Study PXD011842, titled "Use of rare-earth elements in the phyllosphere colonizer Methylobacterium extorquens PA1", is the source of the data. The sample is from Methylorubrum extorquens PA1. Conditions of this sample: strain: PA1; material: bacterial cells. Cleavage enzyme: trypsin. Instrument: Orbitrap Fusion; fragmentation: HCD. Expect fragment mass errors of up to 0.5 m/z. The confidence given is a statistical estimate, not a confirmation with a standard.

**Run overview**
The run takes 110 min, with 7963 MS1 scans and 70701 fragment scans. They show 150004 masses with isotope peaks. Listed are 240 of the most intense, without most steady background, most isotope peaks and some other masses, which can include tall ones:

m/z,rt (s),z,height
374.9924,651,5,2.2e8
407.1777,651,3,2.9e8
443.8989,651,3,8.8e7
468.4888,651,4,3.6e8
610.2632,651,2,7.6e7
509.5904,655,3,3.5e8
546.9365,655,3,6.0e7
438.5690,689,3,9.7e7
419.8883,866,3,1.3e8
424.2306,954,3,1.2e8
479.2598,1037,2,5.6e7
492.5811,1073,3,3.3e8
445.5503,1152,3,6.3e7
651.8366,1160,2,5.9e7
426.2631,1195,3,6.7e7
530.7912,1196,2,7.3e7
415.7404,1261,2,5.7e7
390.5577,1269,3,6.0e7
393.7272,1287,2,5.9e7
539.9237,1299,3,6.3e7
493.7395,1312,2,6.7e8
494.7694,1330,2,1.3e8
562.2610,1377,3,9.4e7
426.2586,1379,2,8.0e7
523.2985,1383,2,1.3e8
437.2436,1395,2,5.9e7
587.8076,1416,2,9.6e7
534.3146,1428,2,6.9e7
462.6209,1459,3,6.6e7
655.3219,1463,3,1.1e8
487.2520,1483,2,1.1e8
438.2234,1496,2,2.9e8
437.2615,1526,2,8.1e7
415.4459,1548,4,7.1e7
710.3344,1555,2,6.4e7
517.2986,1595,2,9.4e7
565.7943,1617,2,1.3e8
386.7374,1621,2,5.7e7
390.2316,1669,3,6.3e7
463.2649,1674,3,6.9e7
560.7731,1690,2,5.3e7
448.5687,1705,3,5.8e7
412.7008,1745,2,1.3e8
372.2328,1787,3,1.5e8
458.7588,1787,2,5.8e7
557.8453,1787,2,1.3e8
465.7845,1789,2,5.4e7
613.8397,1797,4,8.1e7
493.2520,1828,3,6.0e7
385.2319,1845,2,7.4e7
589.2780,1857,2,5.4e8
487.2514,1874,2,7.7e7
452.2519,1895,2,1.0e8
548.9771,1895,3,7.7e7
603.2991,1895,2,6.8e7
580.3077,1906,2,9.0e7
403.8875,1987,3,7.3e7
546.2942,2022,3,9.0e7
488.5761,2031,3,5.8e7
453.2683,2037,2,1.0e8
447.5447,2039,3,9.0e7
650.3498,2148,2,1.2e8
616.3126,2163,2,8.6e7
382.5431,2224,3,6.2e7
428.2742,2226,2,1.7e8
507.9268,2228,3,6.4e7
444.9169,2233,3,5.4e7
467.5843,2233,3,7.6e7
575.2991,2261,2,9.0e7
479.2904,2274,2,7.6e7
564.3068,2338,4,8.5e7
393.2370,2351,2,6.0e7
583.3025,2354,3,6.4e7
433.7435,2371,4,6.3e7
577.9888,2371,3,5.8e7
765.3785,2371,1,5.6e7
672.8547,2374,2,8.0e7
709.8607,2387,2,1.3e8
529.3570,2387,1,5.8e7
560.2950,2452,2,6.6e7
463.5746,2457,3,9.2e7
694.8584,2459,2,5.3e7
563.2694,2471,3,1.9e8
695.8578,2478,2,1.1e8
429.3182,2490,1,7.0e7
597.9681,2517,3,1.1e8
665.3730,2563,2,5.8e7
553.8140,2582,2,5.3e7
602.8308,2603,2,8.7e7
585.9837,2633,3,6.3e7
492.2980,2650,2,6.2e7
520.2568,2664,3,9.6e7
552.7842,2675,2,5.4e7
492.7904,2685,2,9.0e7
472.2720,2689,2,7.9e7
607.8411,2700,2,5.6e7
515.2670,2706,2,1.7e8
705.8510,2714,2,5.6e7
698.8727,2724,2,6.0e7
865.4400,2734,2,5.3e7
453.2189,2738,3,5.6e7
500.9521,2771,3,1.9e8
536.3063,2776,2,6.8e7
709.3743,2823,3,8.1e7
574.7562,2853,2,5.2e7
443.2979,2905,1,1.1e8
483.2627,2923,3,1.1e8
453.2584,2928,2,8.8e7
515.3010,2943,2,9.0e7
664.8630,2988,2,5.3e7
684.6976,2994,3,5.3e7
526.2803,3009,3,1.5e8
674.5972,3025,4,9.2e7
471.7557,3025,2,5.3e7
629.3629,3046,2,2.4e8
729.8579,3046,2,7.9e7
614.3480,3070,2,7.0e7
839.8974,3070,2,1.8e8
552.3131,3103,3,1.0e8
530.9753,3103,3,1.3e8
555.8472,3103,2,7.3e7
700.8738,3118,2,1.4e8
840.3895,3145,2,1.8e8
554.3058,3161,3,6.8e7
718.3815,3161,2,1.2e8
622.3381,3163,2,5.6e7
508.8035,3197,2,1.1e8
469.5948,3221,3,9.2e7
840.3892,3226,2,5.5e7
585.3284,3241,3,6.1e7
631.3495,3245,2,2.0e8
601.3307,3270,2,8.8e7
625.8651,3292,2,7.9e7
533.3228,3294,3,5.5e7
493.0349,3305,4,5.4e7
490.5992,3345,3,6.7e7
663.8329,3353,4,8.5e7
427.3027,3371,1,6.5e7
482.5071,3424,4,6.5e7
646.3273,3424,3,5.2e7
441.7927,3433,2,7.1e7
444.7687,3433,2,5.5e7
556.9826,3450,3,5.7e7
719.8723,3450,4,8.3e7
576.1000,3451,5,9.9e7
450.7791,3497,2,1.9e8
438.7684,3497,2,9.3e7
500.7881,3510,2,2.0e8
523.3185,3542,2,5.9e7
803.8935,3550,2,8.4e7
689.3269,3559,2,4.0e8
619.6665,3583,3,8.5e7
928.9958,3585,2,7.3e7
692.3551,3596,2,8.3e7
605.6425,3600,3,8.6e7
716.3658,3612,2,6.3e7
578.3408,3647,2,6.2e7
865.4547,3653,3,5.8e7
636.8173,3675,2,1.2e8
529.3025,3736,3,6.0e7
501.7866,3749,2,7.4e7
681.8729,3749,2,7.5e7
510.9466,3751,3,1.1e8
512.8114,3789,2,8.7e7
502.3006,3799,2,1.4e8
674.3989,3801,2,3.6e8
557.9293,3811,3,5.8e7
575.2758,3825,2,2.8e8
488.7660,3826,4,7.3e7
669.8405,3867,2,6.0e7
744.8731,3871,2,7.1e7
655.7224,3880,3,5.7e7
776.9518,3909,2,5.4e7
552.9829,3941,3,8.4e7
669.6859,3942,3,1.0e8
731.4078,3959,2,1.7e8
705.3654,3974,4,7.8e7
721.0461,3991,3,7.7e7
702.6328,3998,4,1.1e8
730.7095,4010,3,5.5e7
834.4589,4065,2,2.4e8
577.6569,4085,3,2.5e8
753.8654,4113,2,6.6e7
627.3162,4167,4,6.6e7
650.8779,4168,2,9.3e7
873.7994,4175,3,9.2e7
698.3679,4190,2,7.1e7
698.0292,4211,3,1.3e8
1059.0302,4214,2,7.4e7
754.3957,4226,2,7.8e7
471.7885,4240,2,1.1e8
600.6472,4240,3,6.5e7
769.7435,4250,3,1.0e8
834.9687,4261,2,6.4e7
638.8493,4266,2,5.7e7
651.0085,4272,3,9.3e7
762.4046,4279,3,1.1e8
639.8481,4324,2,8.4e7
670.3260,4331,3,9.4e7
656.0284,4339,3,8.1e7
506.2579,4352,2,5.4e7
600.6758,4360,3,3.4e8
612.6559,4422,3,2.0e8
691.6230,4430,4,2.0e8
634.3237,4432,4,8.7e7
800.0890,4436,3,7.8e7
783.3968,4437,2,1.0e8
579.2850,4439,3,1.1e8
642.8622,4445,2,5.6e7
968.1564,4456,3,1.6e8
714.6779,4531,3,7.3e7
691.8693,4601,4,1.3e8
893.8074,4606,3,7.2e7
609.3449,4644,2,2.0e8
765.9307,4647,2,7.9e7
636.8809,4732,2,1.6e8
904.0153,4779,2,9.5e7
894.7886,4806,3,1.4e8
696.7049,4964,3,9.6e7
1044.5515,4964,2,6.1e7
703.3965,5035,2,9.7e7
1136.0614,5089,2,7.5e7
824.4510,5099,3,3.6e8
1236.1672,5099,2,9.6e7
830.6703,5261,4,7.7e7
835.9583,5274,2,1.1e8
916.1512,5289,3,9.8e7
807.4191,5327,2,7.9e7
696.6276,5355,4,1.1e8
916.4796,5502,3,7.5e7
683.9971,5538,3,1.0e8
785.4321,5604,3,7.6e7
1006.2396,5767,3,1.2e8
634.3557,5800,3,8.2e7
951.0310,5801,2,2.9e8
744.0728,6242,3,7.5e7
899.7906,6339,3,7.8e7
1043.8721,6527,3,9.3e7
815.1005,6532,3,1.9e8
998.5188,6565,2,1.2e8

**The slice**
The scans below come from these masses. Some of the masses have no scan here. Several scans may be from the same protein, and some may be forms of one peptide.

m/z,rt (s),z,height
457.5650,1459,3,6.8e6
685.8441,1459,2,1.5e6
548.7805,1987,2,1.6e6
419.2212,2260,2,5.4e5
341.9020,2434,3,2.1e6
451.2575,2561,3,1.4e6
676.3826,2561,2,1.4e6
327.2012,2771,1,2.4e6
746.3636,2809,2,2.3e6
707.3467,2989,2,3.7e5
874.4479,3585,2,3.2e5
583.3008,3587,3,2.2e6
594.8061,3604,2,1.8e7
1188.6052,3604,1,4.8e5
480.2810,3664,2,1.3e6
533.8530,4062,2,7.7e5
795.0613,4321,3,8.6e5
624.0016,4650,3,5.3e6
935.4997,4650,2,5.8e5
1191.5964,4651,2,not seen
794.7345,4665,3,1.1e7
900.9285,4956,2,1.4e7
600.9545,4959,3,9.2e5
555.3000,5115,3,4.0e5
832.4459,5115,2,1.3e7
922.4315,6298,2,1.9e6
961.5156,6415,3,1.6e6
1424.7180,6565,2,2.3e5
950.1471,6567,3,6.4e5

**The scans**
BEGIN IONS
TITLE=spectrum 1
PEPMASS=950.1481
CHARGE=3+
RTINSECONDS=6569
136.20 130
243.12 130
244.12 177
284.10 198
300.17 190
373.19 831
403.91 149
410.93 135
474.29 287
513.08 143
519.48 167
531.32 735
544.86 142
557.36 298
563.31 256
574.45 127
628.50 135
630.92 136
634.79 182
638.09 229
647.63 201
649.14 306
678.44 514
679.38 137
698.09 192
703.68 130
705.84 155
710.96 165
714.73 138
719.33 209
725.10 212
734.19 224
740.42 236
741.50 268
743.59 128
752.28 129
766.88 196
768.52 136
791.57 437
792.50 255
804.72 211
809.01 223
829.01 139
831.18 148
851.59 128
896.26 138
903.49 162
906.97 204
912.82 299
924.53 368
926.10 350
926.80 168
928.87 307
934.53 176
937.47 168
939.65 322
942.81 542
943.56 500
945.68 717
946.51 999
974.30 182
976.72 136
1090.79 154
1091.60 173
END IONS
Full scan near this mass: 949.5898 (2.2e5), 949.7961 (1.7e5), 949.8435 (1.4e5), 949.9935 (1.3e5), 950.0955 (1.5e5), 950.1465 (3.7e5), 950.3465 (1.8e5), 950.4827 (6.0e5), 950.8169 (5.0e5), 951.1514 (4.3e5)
Ranking:
1. LDQEAPIATVEELADYDAIIFGTPTR, probable
Fragment annotation:
y3 373.19
y4 474.29
y5 531.32
y6 678.44
y7 791.57
y10 1090.79
b5 557.36
b9 939.65
b17(2+) 937.47
imm. Y 136.20
y6 isotope 679.38
y7 isotope 792.50

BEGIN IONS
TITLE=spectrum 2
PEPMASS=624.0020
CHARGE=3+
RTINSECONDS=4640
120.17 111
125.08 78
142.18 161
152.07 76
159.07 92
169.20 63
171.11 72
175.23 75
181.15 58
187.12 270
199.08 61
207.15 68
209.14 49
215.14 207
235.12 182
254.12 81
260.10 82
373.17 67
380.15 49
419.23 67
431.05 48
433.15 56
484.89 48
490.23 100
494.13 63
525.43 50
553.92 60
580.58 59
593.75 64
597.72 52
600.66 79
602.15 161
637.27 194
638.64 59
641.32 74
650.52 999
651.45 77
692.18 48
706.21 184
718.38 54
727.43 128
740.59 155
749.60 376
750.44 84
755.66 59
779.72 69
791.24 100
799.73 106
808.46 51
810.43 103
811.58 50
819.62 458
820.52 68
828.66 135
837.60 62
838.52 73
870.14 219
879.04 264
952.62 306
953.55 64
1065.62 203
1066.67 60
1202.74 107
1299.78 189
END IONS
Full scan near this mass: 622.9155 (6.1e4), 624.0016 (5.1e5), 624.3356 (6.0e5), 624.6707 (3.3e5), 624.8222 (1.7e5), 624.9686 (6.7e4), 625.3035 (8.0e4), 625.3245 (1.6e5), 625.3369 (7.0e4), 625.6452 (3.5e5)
Ranking:
1. LTGTPTPHIDTVFALMR, confident
Fragment annotation:
y1 175.23
y3 419.23
y4 490.23
y5 637.27
y7 837.60
y8 952.62
y9 1065.62
y10 1202.74
y10(2+) 602.15
y11 1299.78
y11(2+) 650.52
y13(2+) 749.60
y14(2+) 799.73
y15(2+) 828.66
y16(2+) 879.04
b2 215.14
b4 373.17
y13-H2O(2+) 740.59
y14-H2O(2+) 791.24
y16-H2O(2+) 870.14
b3-H2O 254.12
a2 or b4(2+) 187.12
y15-H2O(2+) or y7-H2O 819.62
imm. F 120.17
y8 isotope 953.55
y9 isotope 1066.67

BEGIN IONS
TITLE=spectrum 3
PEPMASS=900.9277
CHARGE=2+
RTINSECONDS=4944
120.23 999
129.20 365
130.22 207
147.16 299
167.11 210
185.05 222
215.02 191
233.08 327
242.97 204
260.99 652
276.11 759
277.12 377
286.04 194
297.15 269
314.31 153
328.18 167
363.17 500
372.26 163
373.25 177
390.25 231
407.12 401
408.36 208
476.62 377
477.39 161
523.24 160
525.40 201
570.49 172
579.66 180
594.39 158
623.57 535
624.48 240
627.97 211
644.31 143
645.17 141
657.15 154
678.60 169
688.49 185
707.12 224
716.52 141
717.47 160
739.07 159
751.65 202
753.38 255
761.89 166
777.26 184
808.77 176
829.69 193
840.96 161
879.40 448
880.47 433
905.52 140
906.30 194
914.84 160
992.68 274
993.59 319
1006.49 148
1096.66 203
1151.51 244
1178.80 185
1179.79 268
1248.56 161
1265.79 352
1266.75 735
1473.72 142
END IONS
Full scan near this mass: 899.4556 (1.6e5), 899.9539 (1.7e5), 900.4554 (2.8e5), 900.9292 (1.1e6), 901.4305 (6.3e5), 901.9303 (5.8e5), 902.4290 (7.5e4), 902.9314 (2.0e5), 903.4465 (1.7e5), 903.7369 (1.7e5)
Ranking:
1. EMFQSGELQQFLSEK, confident
Fragment annotation:
y1 147.16
y2 276.11
y3 363.17
y4 476.62
y5 623.57
y6 751.65
y7 879.40
y8 992.68
y11 1265.79
b2 260.99
y1-H2O 129.20
b2-H2O 242.97
b3-H2O 390.25
b8-NH3 905.52
a2 233.08
y10 or b10 1178.80
imm. F 120.23
y5 isotope 624.48

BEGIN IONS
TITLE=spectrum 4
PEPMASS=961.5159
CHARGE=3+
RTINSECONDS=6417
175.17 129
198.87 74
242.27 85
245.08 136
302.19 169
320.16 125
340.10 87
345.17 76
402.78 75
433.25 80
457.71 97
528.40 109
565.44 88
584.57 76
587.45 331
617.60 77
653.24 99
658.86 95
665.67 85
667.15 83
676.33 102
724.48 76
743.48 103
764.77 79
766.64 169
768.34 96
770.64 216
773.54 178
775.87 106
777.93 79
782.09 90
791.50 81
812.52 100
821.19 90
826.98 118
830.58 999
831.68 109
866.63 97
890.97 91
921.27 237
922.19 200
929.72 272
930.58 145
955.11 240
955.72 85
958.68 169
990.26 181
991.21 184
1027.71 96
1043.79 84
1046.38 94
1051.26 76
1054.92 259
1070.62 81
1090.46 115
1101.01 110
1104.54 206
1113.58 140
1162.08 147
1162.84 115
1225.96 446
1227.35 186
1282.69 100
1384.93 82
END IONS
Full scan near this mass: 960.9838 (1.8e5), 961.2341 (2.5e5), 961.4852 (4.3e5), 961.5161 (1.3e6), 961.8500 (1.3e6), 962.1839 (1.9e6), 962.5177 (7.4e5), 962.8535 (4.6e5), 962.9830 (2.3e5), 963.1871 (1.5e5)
Ranking:
1. TSMLQDVEAGRPIELEALVGSVIELGR, confident
Fragment annotation:
y1 175.17
y3 345.17
y5 587.45
y7 773.54
y8 830.58
y9 929.72
y19(2+) 990.26
y20(2+) 1054.92
y21(2+) 1104.54
y22(2+) 1162.08
y23(2+) 1225.96
y24(2+) 1282.69
b3 320.16
b4 433.25
b6 676.33
b14(2+) 764.77
b15(2+) 821.19
b17(2+) 921.27
b3-H2O 302.19
precursor-H2O(3+) 955.72
y8 isotope 831.68
y9 isotope 930.58

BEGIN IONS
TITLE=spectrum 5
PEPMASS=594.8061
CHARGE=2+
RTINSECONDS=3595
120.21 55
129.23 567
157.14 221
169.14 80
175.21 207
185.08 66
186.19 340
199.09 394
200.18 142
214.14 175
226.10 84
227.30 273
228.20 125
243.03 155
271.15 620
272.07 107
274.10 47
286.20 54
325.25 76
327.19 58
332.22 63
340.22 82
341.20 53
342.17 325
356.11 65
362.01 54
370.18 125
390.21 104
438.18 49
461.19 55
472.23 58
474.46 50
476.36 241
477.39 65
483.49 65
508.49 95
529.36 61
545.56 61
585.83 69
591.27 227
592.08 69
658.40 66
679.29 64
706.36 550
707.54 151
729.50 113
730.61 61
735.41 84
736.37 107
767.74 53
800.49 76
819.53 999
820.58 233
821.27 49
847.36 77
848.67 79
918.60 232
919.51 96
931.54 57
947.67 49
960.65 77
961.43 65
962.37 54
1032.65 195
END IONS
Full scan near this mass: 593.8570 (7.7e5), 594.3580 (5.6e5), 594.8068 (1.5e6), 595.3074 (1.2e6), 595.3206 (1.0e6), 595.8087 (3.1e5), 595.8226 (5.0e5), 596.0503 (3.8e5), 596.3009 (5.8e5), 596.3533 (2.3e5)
Ranking:
1. GVNVLDDMAVR, confident
Fragment annotation:
y1 175.21
y2 274.10
y4 476.36
y5 591.27
y6 706.36
y7 819.53
y8 918.60
y9 1032.65
b2 157.14
b3 271.15
b4 370.18
b5 483.49
y3-H2O 327.19
a2 129.23
a3 243.03
a4 342.17
precursor-H2O(2+) 585.83
y4 isotope 477.39
y5 isotope 592.08
y6 isotope 707.54
y7 isotope 820.58
y8 isotope 919.51

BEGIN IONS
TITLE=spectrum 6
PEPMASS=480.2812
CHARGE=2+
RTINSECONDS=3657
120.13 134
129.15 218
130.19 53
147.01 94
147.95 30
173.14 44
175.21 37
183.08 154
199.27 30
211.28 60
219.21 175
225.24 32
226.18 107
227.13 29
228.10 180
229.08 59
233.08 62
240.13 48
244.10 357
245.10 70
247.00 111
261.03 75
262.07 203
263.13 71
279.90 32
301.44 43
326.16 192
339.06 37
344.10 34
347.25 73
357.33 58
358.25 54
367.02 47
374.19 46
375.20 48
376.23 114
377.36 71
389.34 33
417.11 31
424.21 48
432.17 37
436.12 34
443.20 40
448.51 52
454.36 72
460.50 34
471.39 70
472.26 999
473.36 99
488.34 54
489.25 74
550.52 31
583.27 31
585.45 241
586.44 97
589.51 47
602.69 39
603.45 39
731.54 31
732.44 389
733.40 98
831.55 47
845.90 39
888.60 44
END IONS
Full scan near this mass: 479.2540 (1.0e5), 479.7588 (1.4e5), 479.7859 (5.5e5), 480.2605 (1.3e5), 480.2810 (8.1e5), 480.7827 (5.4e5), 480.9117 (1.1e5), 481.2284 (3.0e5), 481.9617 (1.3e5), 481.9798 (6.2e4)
Ranking:
1. AGVFLPLDK, confident
Fragment annotation:
y1 147.01
y2 262.07
y4 472.26
y6 732.44
y7 831.55
y8 888.60
b2 129.15
b3 228.10
b5 488.34
y2-H2O 244.10
y4-H2O 454.36
y5 or b6 585.45
imm. F 120.13
y4 isotope 473.36
y6 isotope 733.40

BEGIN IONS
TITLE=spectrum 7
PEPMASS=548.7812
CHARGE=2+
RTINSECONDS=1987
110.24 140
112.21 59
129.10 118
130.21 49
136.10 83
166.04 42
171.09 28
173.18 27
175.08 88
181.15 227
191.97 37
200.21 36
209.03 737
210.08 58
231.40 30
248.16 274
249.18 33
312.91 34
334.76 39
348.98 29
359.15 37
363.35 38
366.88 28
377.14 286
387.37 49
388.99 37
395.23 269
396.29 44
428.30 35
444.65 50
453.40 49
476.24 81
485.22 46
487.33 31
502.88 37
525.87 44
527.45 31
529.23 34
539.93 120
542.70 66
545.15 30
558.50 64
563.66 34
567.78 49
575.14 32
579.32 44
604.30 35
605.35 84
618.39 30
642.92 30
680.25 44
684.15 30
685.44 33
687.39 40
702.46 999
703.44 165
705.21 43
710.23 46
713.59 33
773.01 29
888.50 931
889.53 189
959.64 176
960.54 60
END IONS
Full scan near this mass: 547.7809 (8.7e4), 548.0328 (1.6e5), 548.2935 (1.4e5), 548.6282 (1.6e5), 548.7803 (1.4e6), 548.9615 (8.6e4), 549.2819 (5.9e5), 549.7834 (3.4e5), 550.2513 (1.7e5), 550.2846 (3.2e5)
Ranking:
1. HAWPEISTR, confident
Fragment annotation:
y1 175.08
y3 363.35
y4 476.24
y5 605.35
y6 702.46
y7 888.50
y8 959.64
b2 209.03
b3 395.23
y6-NH3 685.44
b3-H2O 377.14
a2 181.15
precursor-H2O(2+) 539.93
b3 isotope 396.29
y6 isotope 703.44
y7 isotope 889.53
y8 isotope 960.54

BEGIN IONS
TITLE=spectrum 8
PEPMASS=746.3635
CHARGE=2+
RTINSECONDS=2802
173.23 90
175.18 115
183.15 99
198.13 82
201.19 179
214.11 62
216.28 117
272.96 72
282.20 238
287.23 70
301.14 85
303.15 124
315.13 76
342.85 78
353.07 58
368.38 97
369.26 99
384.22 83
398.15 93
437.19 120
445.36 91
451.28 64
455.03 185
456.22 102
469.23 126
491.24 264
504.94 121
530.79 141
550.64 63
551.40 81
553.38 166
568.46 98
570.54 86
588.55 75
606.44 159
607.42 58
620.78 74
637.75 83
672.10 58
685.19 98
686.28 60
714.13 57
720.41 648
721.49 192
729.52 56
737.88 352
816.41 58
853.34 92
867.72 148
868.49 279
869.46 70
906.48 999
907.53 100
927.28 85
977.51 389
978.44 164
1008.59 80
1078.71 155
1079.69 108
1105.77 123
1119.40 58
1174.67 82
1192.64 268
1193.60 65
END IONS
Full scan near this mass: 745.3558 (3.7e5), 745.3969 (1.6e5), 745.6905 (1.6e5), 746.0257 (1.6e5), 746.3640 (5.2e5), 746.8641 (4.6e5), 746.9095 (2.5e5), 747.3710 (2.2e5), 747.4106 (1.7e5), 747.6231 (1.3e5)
Ranking:
1. LSVNTAWNDSTQR, confident
Fragment annotation:
y1 175.18
y2 303.15
y4 491.24
y5 606.44
y6 720.41
y7 906.48
y8 977.51
y10 1192.64
b2 201.19
b2-H2O 183.15
b3-H2O 282.20
b6-H2O 568.46
b8-H2O 868.49
a2 173.23
y5 isotope 607.42
y6 isotope 721.49
y7 isotope 907.53
y8 isotope 978.44
y10 isotope 1193.60

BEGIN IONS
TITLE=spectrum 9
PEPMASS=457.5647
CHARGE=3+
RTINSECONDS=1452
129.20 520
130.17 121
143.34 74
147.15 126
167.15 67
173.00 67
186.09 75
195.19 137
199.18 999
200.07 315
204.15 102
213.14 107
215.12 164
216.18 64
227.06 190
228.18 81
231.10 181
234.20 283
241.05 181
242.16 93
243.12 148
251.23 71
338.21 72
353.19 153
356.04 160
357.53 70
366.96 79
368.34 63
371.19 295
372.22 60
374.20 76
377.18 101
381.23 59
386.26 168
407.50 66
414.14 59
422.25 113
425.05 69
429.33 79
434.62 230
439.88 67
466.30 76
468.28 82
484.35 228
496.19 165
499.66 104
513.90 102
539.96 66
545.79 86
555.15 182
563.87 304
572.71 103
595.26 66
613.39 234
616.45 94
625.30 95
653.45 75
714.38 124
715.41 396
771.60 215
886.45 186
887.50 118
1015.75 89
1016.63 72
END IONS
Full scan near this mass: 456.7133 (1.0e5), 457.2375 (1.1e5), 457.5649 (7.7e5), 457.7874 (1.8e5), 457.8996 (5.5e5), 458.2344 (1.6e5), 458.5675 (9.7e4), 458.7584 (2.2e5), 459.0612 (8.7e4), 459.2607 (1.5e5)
Ranking:
1. LIEEDGTEIHSK, confident
Fragment annotation:
y1 147.15
y2 234.20
y3 371.19
y3(2+) 186.09
y4 484.35
y5 613.39
y6 714.38
y7(2+) 386.26
y8 886.45
y10(2+) 572.71
b2 227.06
y1-H2O 129.20
y3-H2O 353.19
y4-H2O 466.30
y5-H2O 595.26
y10-H2O(2+) 563.87
b3-H2O 338.21
a2 199.18
b4(2+) or y4(2+) 243.12
y3 isotope 372.22

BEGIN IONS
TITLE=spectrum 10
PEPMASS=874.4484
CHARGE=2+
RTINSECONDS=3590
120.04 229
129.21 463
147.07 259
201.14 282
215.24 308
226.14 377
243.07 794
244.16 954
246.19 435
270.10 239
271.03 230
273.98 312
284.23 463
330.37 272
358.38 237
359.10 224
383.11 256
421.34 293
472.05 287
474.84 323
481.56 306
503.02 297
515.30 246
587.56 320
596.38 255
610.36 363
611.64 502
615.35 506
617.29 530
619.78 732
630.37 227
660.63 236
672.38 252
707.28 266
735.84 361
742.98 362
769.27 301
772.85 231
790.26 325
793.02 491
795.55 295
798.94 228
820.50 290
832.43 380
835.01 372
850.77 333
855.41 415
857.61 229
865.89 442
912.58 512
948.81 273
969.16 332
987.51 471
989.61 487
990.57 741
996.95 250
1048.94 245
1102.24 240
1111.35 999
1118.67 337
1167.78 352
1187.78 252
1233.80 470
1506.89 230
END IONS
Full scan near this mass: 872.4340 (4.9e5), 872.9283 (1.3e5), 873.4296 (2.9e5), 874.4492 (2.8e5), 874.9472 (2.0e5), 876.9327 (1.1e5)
Ranking:
1. LESADPGGLIADHLDPK, confident
Fragment annotation:
y1 147.07
y2 244.16
y3 359.10
y4 472.05
y7 795.55
y12(2+) 617.29
b2 243.07
b3 330.37
y1-H2O 129.21
y2-H2O 226.14
y6-NH3 707.28
b4-H2O 383.11
a2 215.24

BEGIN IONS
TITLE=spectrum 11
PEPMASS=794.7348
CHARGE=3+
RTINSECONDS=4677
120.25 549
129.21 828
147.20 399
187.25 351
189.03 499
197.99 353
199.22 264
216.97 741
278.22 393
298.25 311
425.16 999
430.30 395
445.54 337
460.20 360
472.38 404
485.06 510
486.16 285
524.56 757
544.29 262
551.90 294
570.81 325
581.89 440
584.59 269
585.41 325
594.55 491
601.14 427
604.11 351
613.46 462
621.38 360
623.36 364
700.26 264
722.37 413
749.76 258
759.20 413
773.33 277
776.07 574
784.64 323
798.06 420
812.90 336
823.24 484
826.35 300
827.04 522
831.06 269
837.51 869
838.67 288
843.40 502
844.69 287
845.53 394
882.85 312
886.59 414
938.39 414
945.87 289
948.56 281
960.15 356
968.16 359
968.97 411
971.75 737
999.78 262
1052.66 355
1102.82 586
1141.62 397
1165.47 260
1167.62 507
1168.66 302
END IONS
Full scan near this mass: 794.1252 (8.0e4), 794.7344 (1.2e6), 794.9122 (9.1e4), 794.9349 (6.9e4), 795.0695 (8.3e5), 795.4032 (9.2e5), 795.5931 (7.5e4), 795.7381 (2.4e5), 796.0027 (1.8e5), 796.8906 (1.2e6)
Ranking:
1. TDVNSTIKNEIDSQDVVVFMK, confident
Fragment annotation:
y1 147.20
y2 278.22
y3 425.16
y4 524.56
y5 623.36
y6 722.37
y7 837.51
y9 1052.66
y10 1167.62
y10(2+) 584.59
y14(2+) 826.35
y15(2+) 882.85
b2 216.97
b10(2+) 551.90
b14(2+) 773.33
b15(2+) 831.06
y1-H2O 129.21
y8-NH3 948.56
b13-H2O(2+) 700.26
a2 189.03
b4 or b8(2+) 430.30
imm. F 120.25
y7 isotope 838.67
y10 isotope 1168.66

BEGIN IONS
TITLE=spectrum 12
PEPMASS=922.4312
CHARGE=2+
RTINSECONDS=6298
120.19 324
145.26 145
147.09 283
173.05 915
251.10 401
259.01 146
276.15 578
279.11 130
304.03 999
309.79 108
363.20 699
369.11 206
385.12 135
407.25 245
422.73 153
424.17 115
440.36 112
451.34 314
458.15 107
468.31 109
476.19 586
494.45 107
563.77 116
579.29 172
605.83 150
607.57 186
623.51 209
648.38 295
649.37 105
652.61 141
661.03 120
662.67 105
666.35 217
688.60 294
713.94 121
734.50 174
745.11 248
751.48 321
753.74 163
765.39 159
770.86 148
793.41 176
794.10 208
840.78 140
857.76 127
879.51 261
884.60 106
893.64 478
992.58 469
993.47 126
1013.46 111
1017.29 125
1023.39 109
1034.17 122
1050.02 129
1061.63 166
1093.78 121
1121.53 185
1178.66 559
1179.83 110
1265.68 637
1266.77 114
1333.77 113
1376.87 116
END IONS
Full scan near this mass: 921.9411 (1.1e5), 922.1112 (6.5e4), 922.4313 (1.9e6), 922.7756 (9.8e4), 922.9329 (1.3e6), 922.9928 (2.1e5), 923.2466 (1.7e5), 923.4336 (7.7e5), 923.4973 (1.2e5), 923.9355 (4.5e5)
Compared with scan 3, this peptide measures about 43.01 Da heavier. The peaks in common include scan 3's y1, y3, y4, y5, y6, y7, y8 and y11. Shifted by that mass: scan 3's b2 to 304.03.
Ranking:
1. (+43.01)-EMFQSGELQQFLSEK, probable
Fragment annotation:
y1 147.09
y3 363.20
y4 476.19
y5 623.51
y6 751.48
y7 879.51
y7(2+) 440.36
y8 992.58
y9 1121.53
y10 1178.66
y11 1265.68
y13(2+) 770.86
b1 173.05
b2 304.03
b3 451.34
b4 579.29
b5 666.35
y6-NH3 734.50
b5-H2O 648.38
a1 145.26
y2 or a2 276.15
imm. F 120.19
y8 isotope 993.47
y10 isotope 1179.83
y11 isotope 1266.77

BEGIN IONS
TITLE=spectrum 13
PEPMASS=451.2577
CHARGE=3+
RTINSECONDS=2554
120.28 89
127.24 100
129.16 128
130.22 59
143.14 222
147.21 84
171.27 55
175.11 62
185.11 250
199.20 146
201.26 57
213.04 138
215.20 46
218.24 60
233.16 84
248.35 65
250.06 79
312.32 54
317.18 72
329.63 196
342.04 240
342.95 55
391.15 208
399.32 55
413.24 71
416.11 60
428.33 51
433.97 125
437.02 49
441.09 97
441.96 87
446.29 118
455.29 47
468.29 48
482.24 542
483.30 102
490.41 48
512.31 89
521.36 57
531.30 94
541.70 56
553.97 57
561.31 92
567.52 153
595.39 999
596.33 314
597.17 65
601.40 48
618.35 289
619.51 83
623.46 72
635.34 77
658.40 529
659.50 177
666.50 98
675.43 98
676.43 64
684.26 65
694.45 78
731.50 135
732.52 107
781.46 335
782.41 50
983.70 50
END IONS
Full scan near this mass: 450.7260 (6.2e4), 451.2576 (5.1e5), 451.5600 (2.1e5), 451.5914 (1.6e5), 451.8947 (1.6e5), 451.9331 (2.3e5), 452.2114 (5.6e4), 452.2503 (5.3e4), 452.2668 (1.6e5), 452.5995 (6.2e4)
Ranking:
1. RVPELVPDEVAK, confident
Fragment annotation:
y1 147.21
y2 218.24
y3 317.18
y4 446.29
y5 561.31
y6 658.40
y6(2+) 329.63
b4 482.24
b5 595.39
b6 694.45
y4-H2O 428.33
a1 or y1-H2O 129.16
b4 isotope 483.30
b5 isotope 596.33
y6 isotope 659.50

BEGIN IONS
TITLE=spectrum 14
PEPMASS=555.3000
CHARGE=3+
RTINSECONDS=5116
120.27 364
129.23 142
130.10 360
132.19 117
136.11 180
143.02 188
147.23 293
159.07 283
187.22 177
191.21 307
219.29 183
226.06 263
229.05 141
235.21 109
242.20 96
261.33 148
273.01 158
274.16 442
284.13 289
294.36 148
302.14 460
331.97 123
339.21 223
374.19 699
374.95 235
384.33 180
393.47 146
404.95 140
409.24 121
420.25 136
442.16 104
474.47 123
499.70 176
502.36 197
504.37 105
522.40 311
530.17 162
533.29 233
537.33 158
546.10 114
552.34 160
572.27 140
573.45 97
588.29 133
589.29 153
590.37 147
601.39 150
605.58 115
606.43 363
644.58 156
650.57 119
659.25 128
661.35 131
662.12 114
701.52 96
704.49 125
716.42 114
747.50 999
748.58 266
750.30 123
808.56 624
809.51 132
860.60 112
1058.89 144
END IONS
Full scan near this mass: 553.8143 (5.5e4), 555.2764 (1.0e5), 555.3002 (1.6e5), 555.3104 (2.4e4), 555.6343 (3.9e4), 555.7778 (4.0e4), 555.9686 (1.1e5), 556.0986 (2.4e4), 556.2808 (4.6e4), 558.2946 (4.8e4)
Ranking:
1. AFSNWPTIPQIYVK, confident
Fragment annotation:
y1 147.23
y3 409.24
y4 522.40
y5 650.57
y6 747.50
y6(2+) 374.19
y7 860.60
y9(2+) 530.17
b2 219.29
b4 420.25
b5 606.43
y1-H2O 129.23
b5-NH3 589.29
a2 191.21
imm. F 120.27
imm. Y 136.11
imm. W 159.07
y6 isotope 748.58

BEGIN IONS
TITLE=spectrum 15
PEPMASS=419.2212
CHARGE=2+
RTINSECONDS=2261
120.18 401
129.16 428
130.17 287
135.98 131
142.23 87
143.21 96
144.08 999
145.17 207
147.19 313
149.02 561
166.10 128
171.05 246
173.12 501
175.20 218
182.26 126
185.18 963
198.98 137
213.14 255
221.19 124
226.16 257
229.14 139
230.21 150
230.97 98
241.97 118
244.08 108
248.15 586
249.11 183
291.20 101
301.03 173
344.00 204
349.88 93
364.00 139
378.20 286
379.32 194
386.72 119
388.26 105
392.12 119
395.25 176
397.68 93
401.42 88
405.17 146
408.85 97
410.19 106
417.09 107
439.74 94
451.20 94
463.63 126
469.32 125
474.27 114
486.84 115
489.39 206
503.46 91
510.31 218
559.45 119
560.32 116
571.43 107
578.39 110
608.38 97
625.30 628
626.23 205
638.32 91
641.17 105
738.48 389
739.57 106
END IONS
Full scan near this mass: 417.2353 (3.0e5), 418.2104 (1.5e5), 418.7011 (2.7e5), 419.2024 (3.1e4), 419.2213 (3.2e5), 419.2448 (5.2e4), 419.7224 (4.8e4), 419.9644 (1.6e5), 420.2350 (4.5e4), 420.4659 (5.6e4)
Ranking:
1. VLDDFTK, confident
Fragment annotation:
y1 147.19
y2 248.15
y3 395.25
y4 510.31
y5 625.30
y6 738.48
b2 213.14
y1-H2O 129.16
y2-H2O 230.21
y3-NH3 378.20
a2 185.18
precursor-H2O(2+) 410.19
imm. F 120.18
y5 isotope 626.23
y6 isotope 739.57

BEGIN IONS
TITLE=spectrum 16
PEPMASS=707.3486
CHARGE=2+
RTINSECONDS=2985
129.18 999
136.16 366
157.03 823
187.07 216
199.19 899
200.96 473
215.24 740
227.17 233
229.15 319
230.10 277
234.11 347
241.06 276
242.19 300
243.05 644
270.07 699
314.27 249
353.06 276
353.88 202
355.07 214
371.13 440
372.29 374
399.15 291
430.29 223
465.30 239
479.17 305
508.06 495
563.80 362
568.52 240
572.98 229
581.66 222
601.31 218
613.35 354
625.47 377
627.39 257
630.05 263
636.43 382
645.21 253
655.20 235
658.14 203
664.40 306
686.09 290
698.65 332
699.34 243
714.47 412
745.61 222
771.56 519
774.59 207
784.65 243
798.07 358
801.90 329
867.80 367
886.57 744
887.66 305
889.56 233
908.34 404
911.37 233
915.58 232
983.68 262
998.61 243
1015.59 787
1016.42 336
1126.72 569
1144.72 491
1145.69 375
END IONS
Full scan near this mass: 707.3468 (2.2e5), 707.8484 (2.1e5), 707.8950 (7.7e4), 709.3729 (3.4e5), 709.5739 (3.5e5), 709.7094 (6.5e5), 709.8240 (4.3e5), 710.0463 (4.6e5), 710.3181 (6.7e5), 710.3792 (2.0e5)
Relative to scan 9, this peptide measures about 43.01 Da heavier. Shared peaks include that scan's y2, y5, y6, y8 and y10(2+). Shifted by that mass: that scan's b2 to 270.07.
Ranking:
1. (+43.01)-LIEEDGTEIHSK, probable
Fragment annotation:
y2 234.11
y5 613.35
y6 714.47
y7 771.56
y8 886.57
y9 1015.59
y10 1144.72
y10(2+) 572.98
b1 157.03
b2 270.07
b3 399.15
y9-NH3 998.61
a2 242.19
a1 or y1-H2O 129.18
y3 or a3 371.13
precursor-H2O(2+) 698.65
y8 isotope 887.66
y9 isotope 1016.42
y10 isotope 1145.69

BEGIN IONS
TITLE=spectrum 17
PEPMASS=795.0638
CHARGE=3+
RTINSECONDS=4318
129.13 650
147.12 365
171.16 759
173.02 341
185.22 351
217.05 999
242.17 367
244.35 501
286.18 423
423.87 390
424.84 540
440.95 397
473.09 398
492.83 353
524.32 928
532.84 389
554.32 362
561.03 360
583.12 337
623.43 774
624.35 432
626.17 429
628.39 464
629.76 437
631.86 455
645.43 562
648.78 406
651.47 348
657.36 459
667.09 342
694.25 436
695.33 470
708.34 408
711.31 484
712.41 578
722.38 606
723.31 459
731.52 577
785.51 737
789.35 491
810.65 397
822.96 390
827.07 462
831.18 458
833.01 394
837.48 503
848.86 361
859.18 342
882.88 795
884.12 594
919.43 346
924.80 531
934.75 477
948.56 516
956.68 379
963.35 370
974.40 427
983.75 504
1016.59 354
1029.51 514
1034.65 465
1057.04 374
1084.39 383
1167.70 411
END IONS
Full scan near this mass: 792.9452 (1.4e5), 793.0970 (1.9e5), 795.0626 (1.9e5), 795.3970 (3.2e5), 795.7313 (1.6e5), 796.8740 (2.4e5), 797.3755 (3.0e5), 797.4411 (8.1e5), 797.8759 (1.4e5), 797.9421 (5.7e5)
Compared with scan 11, this peptide measures about 0.99 Da heavier. The peaks in common include that scan's b2, y1, y4, y5, y6, y7, y10 and y15(2+).
Ranking:
1. TDVN(+0.98)STIKNEIDSQDVVVFMK, possible
2. TDVNSTIKN(+0.98)EIDSQDVVVFMK, possible
Fragment annotation (top candidate):
y1 147.12
y4 524.32
y5 623.43
y6 722.38
y7 837.48
y10 1167.70
y15(2+) 882.88
y18(2+) 1034.65
y19(2+) 1084.39
b2 217.05
b9 974.40
y1-H2O 129.13
precursor-H2O(3+) 789.35

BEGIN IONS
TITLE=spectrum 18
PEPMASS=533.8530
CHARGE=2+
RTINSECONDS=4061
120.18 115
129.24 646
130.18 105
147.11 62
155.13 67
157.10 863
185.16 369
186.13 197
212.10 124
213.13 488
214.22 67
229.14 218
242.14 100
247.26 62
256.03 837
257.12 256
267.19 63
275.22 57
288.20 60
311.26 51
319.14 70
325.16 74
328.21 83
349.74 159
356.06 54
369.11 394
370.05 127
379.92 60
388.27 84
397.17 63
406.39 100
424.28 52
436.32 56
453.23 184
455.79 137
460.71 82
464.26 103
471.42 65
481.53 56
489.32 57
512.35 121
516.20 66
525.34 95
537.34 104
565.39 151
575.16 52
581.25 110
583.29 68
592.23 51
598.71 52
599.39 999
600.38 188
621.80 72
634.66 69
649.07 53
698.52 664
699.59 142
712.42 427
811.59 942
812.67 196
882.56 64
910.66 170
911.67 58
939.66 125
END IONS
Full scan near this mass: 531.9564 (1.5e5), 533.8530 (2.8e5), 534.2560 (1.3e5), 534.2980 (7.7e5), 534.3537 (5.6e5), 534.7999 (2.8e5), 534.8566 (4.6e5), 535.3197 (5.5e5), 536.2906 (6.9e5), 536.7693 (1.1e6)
Ranking:
1. (+43.01)-LVIVPNLKK, probable
Fragment annotation:
y1 147.11
y2 275.22
y3 388.27
y5 599.39
y6 698.52
y6(2+) 349.74
y7 811.59
y7(2+) 406.39
y8 910.66
y8(2+) 455.79
b1 157.10
b2 256.03
b3 369.11
b5 565.39
a5 537.34
a1 or y1-H2O 129.24
b3 isotope 370.05
y5 isotope 600.38
y6 isotope 699.59
y7 isotope 812.67
y8 isotope 911.67

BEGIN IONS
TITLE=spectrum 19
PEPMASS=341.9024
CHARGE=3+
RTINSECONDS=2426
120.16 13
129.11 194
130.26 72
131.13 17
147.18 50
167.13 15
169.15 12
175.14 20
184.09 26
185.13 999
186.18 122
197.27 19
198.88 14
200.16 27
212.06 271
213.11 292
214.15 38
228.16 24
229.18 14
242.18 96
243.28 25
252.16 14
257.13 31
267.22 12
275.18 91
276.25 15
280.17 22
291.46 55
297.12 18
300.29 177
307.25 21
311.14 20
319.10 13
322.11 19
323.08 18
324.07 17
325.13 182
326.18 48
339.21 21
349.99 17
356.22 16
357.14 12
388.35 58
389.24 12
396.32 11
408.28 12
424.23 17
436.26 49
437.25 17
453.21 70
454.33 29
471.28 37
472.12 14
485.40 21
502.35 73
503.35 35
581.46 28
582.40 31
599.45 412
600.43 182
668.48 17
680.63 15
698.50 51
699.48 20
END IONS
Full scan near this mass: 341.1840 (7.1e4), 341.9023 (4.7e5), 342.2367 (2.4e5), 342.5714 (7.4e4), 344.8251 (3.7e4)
Against scan 18, the neutral mass is about 43.01 Da lighter. Recurring here: scan 18's y1, y2, y3, y5 and y6.
Ranking:
1. LVIVPNLKK, confident
Fragment annotation:
y1 147.18
y2 275.18
y3 388.35
y4 502.35
y5 599.45
y5(2+) 300.29
y6 698.50
y1-H2O 129.11
y5-NH3 582.40
a2 185.13
b2 or b4(2+) 213.11
y3 isotope 389.24
y5 isotope 600.43
y6 isotope 699.48

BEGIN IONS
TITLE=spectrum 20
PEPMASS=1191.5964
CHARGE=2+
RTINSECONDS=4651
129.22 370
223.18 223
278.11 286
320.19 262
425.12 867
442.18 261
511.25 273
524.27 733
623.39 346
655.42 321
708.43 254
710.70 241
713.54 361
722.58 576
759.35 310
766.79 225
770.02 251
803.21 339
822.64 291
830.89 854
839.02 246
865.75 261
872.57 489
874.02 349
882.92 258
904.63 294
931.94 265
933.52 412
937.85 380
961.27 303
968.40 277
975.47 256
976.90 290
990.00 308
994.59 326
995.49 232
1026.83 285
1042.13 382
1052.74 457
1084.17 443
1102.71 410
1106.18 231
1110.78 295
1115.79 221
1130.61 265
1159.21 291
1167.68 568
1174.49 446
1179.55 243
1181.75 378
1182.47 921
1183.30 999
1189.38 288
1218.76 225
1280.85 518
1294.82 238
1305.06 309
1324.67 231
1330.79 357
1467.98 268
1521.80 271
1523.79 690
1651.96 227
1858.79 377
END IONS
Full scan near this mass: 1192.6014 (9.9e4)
The same neutral mass as scan 11, at another charge and at about the same time. Recurring here: that scan's y2, y3, y4, y5, y6, y9, y10 and y15(2+).
Ranking:
1. TDVNSTIKNEIDSQDVVVFMK, confident
Fragment annotation:
y2 278.11
y3 425.12
y4 524.27
y5 623.39
y6 722.58
y9 1052.74
y10 1167.68
y11 1280.85
y13 1523.79
y14 1651.96
y15(2+) 882.92
y16(2+) 933.52
b10 1102.71
b12 1330.79
b17 1858.79
y1-H2O 129.22
y17-H2O(2+) 968.40
b7-H2O 713.54
precursor-H2O(2+) 1182.47

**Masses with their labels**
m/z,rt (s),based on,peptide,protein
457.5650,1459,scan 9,LIEEDGTEIHSK,panE
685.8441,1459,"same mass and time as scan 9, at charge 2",LIEEDGTEIHSK,panE
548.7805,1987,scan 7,HAWPEISTR,Putrescine-binding periplasmic protein (A0AAX3WF48)
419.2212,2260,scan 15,VLDDFTK,Putrescine-binding periplasmic protein (A0AAX3WF48)
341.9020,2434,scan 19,LVIVPNLKK,4-aminobutyrate aminotransferase (A0A1S1P7B8)
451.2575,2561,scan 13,RVPELVPDEVAK,Mext_4280
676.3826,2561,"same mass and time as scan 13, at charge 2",RVPELVPDEVAK,Mext_4280
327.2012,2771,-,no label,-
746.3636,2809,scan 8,LSVNTAWNDSTQR,Putrescine-binding periplasmic protein (A0AAX3WF48)
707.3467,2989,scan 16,(+43.01)-LIEEDGTEIHSK,panE
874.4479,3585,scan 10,LESADPGGLIADHLDPK,panE
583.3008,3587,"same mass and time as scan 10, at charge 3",LESADPGGLIADHLDPK,panE
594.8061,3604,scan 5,GVNVLDDMAVR,grxD
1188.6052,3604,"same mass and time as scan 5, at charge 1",GVNVLDDMAVR,grxD
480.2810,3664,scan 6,AGVFLPLDK,Putrescine-binding periplasmic protein (A0AAX3WF48)
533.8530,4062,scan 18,(+43.01)-LVIVPNLKK,4-aminobutyrate aminotransferase (A0A1S1P7B8)
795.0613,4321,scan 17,TDVN(+0.98)STIKNEIDSQDVVVFMK (site uncertain),grxD
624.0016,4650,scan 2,LTGTPTPHIDTVFALMR,panE
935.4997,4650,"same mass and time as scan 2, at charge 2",LTGTPTPHIDTVFALMR,panE
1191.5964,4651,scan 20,TDVNSTIKNEIDSQDVVVFMK,grxD
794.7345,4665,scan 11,TDVNSTIKNEIDSQDVVVFMK,grxD
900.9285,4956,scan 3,EMFQSGELQQFLSEK,grxD
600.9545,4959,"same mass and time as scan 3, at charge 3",EMFQSGELQQFLSEK,grxD
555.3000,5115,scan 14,AFSNWPTIPQIYVK,grxD
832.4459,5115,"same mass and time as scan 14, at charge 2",AFSNWPTIPQIYVK,grxD
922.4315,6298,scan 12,(+43.01)-EMFQSGELQQFLSEK,grxD
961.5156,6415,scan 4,TSMLQDVEAGRPIELEALVGSVIELGR,panE
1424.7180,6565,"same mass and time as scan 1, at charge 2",LDQEAPIATVEELADYDAIIFGTPTR,Mext_4280
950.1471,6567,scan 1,LDQEAPIATVEELADYDAIIFGTPTR,Mext_4280

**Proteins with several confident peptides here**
- Scans 1 and 13: 2 peptides of NAD(P)H dehydrogenase (quinone) (Mext_4280, A9VY95, Methylorubrum extorquens). These scans cover residues 37-48 and 54-79 of its 199 residues.
- Scans 2, 4, 9, 10 and 16: 4 peptides of 2-dehydropantoate 2-reductase (panE, A0A1S1P5D4, Methylorubrum extorquens). These scans cover residues 44-55, 123-139 and 274-317 of its 335 residues.
- Scans 3, 5, 11, 12, 14, 17 and 20: 4 peptides of Glutaredoxin (grxD, A0A1P8QLX2, Methylorubrum extorquens). These scans cover residues 2-22, 49-59, 64-77 and 89-103 of its 111 residues.
- Scans 6, 7, 8 and 15: 4 peptides of Putrescine-binding periplasmic protein (KEC54_22605, A0AAX3WF48, Methylorubrum extorquens). These scans cover residues 42-48, 92-100, 108-116 and 341-353 of its 366 residues.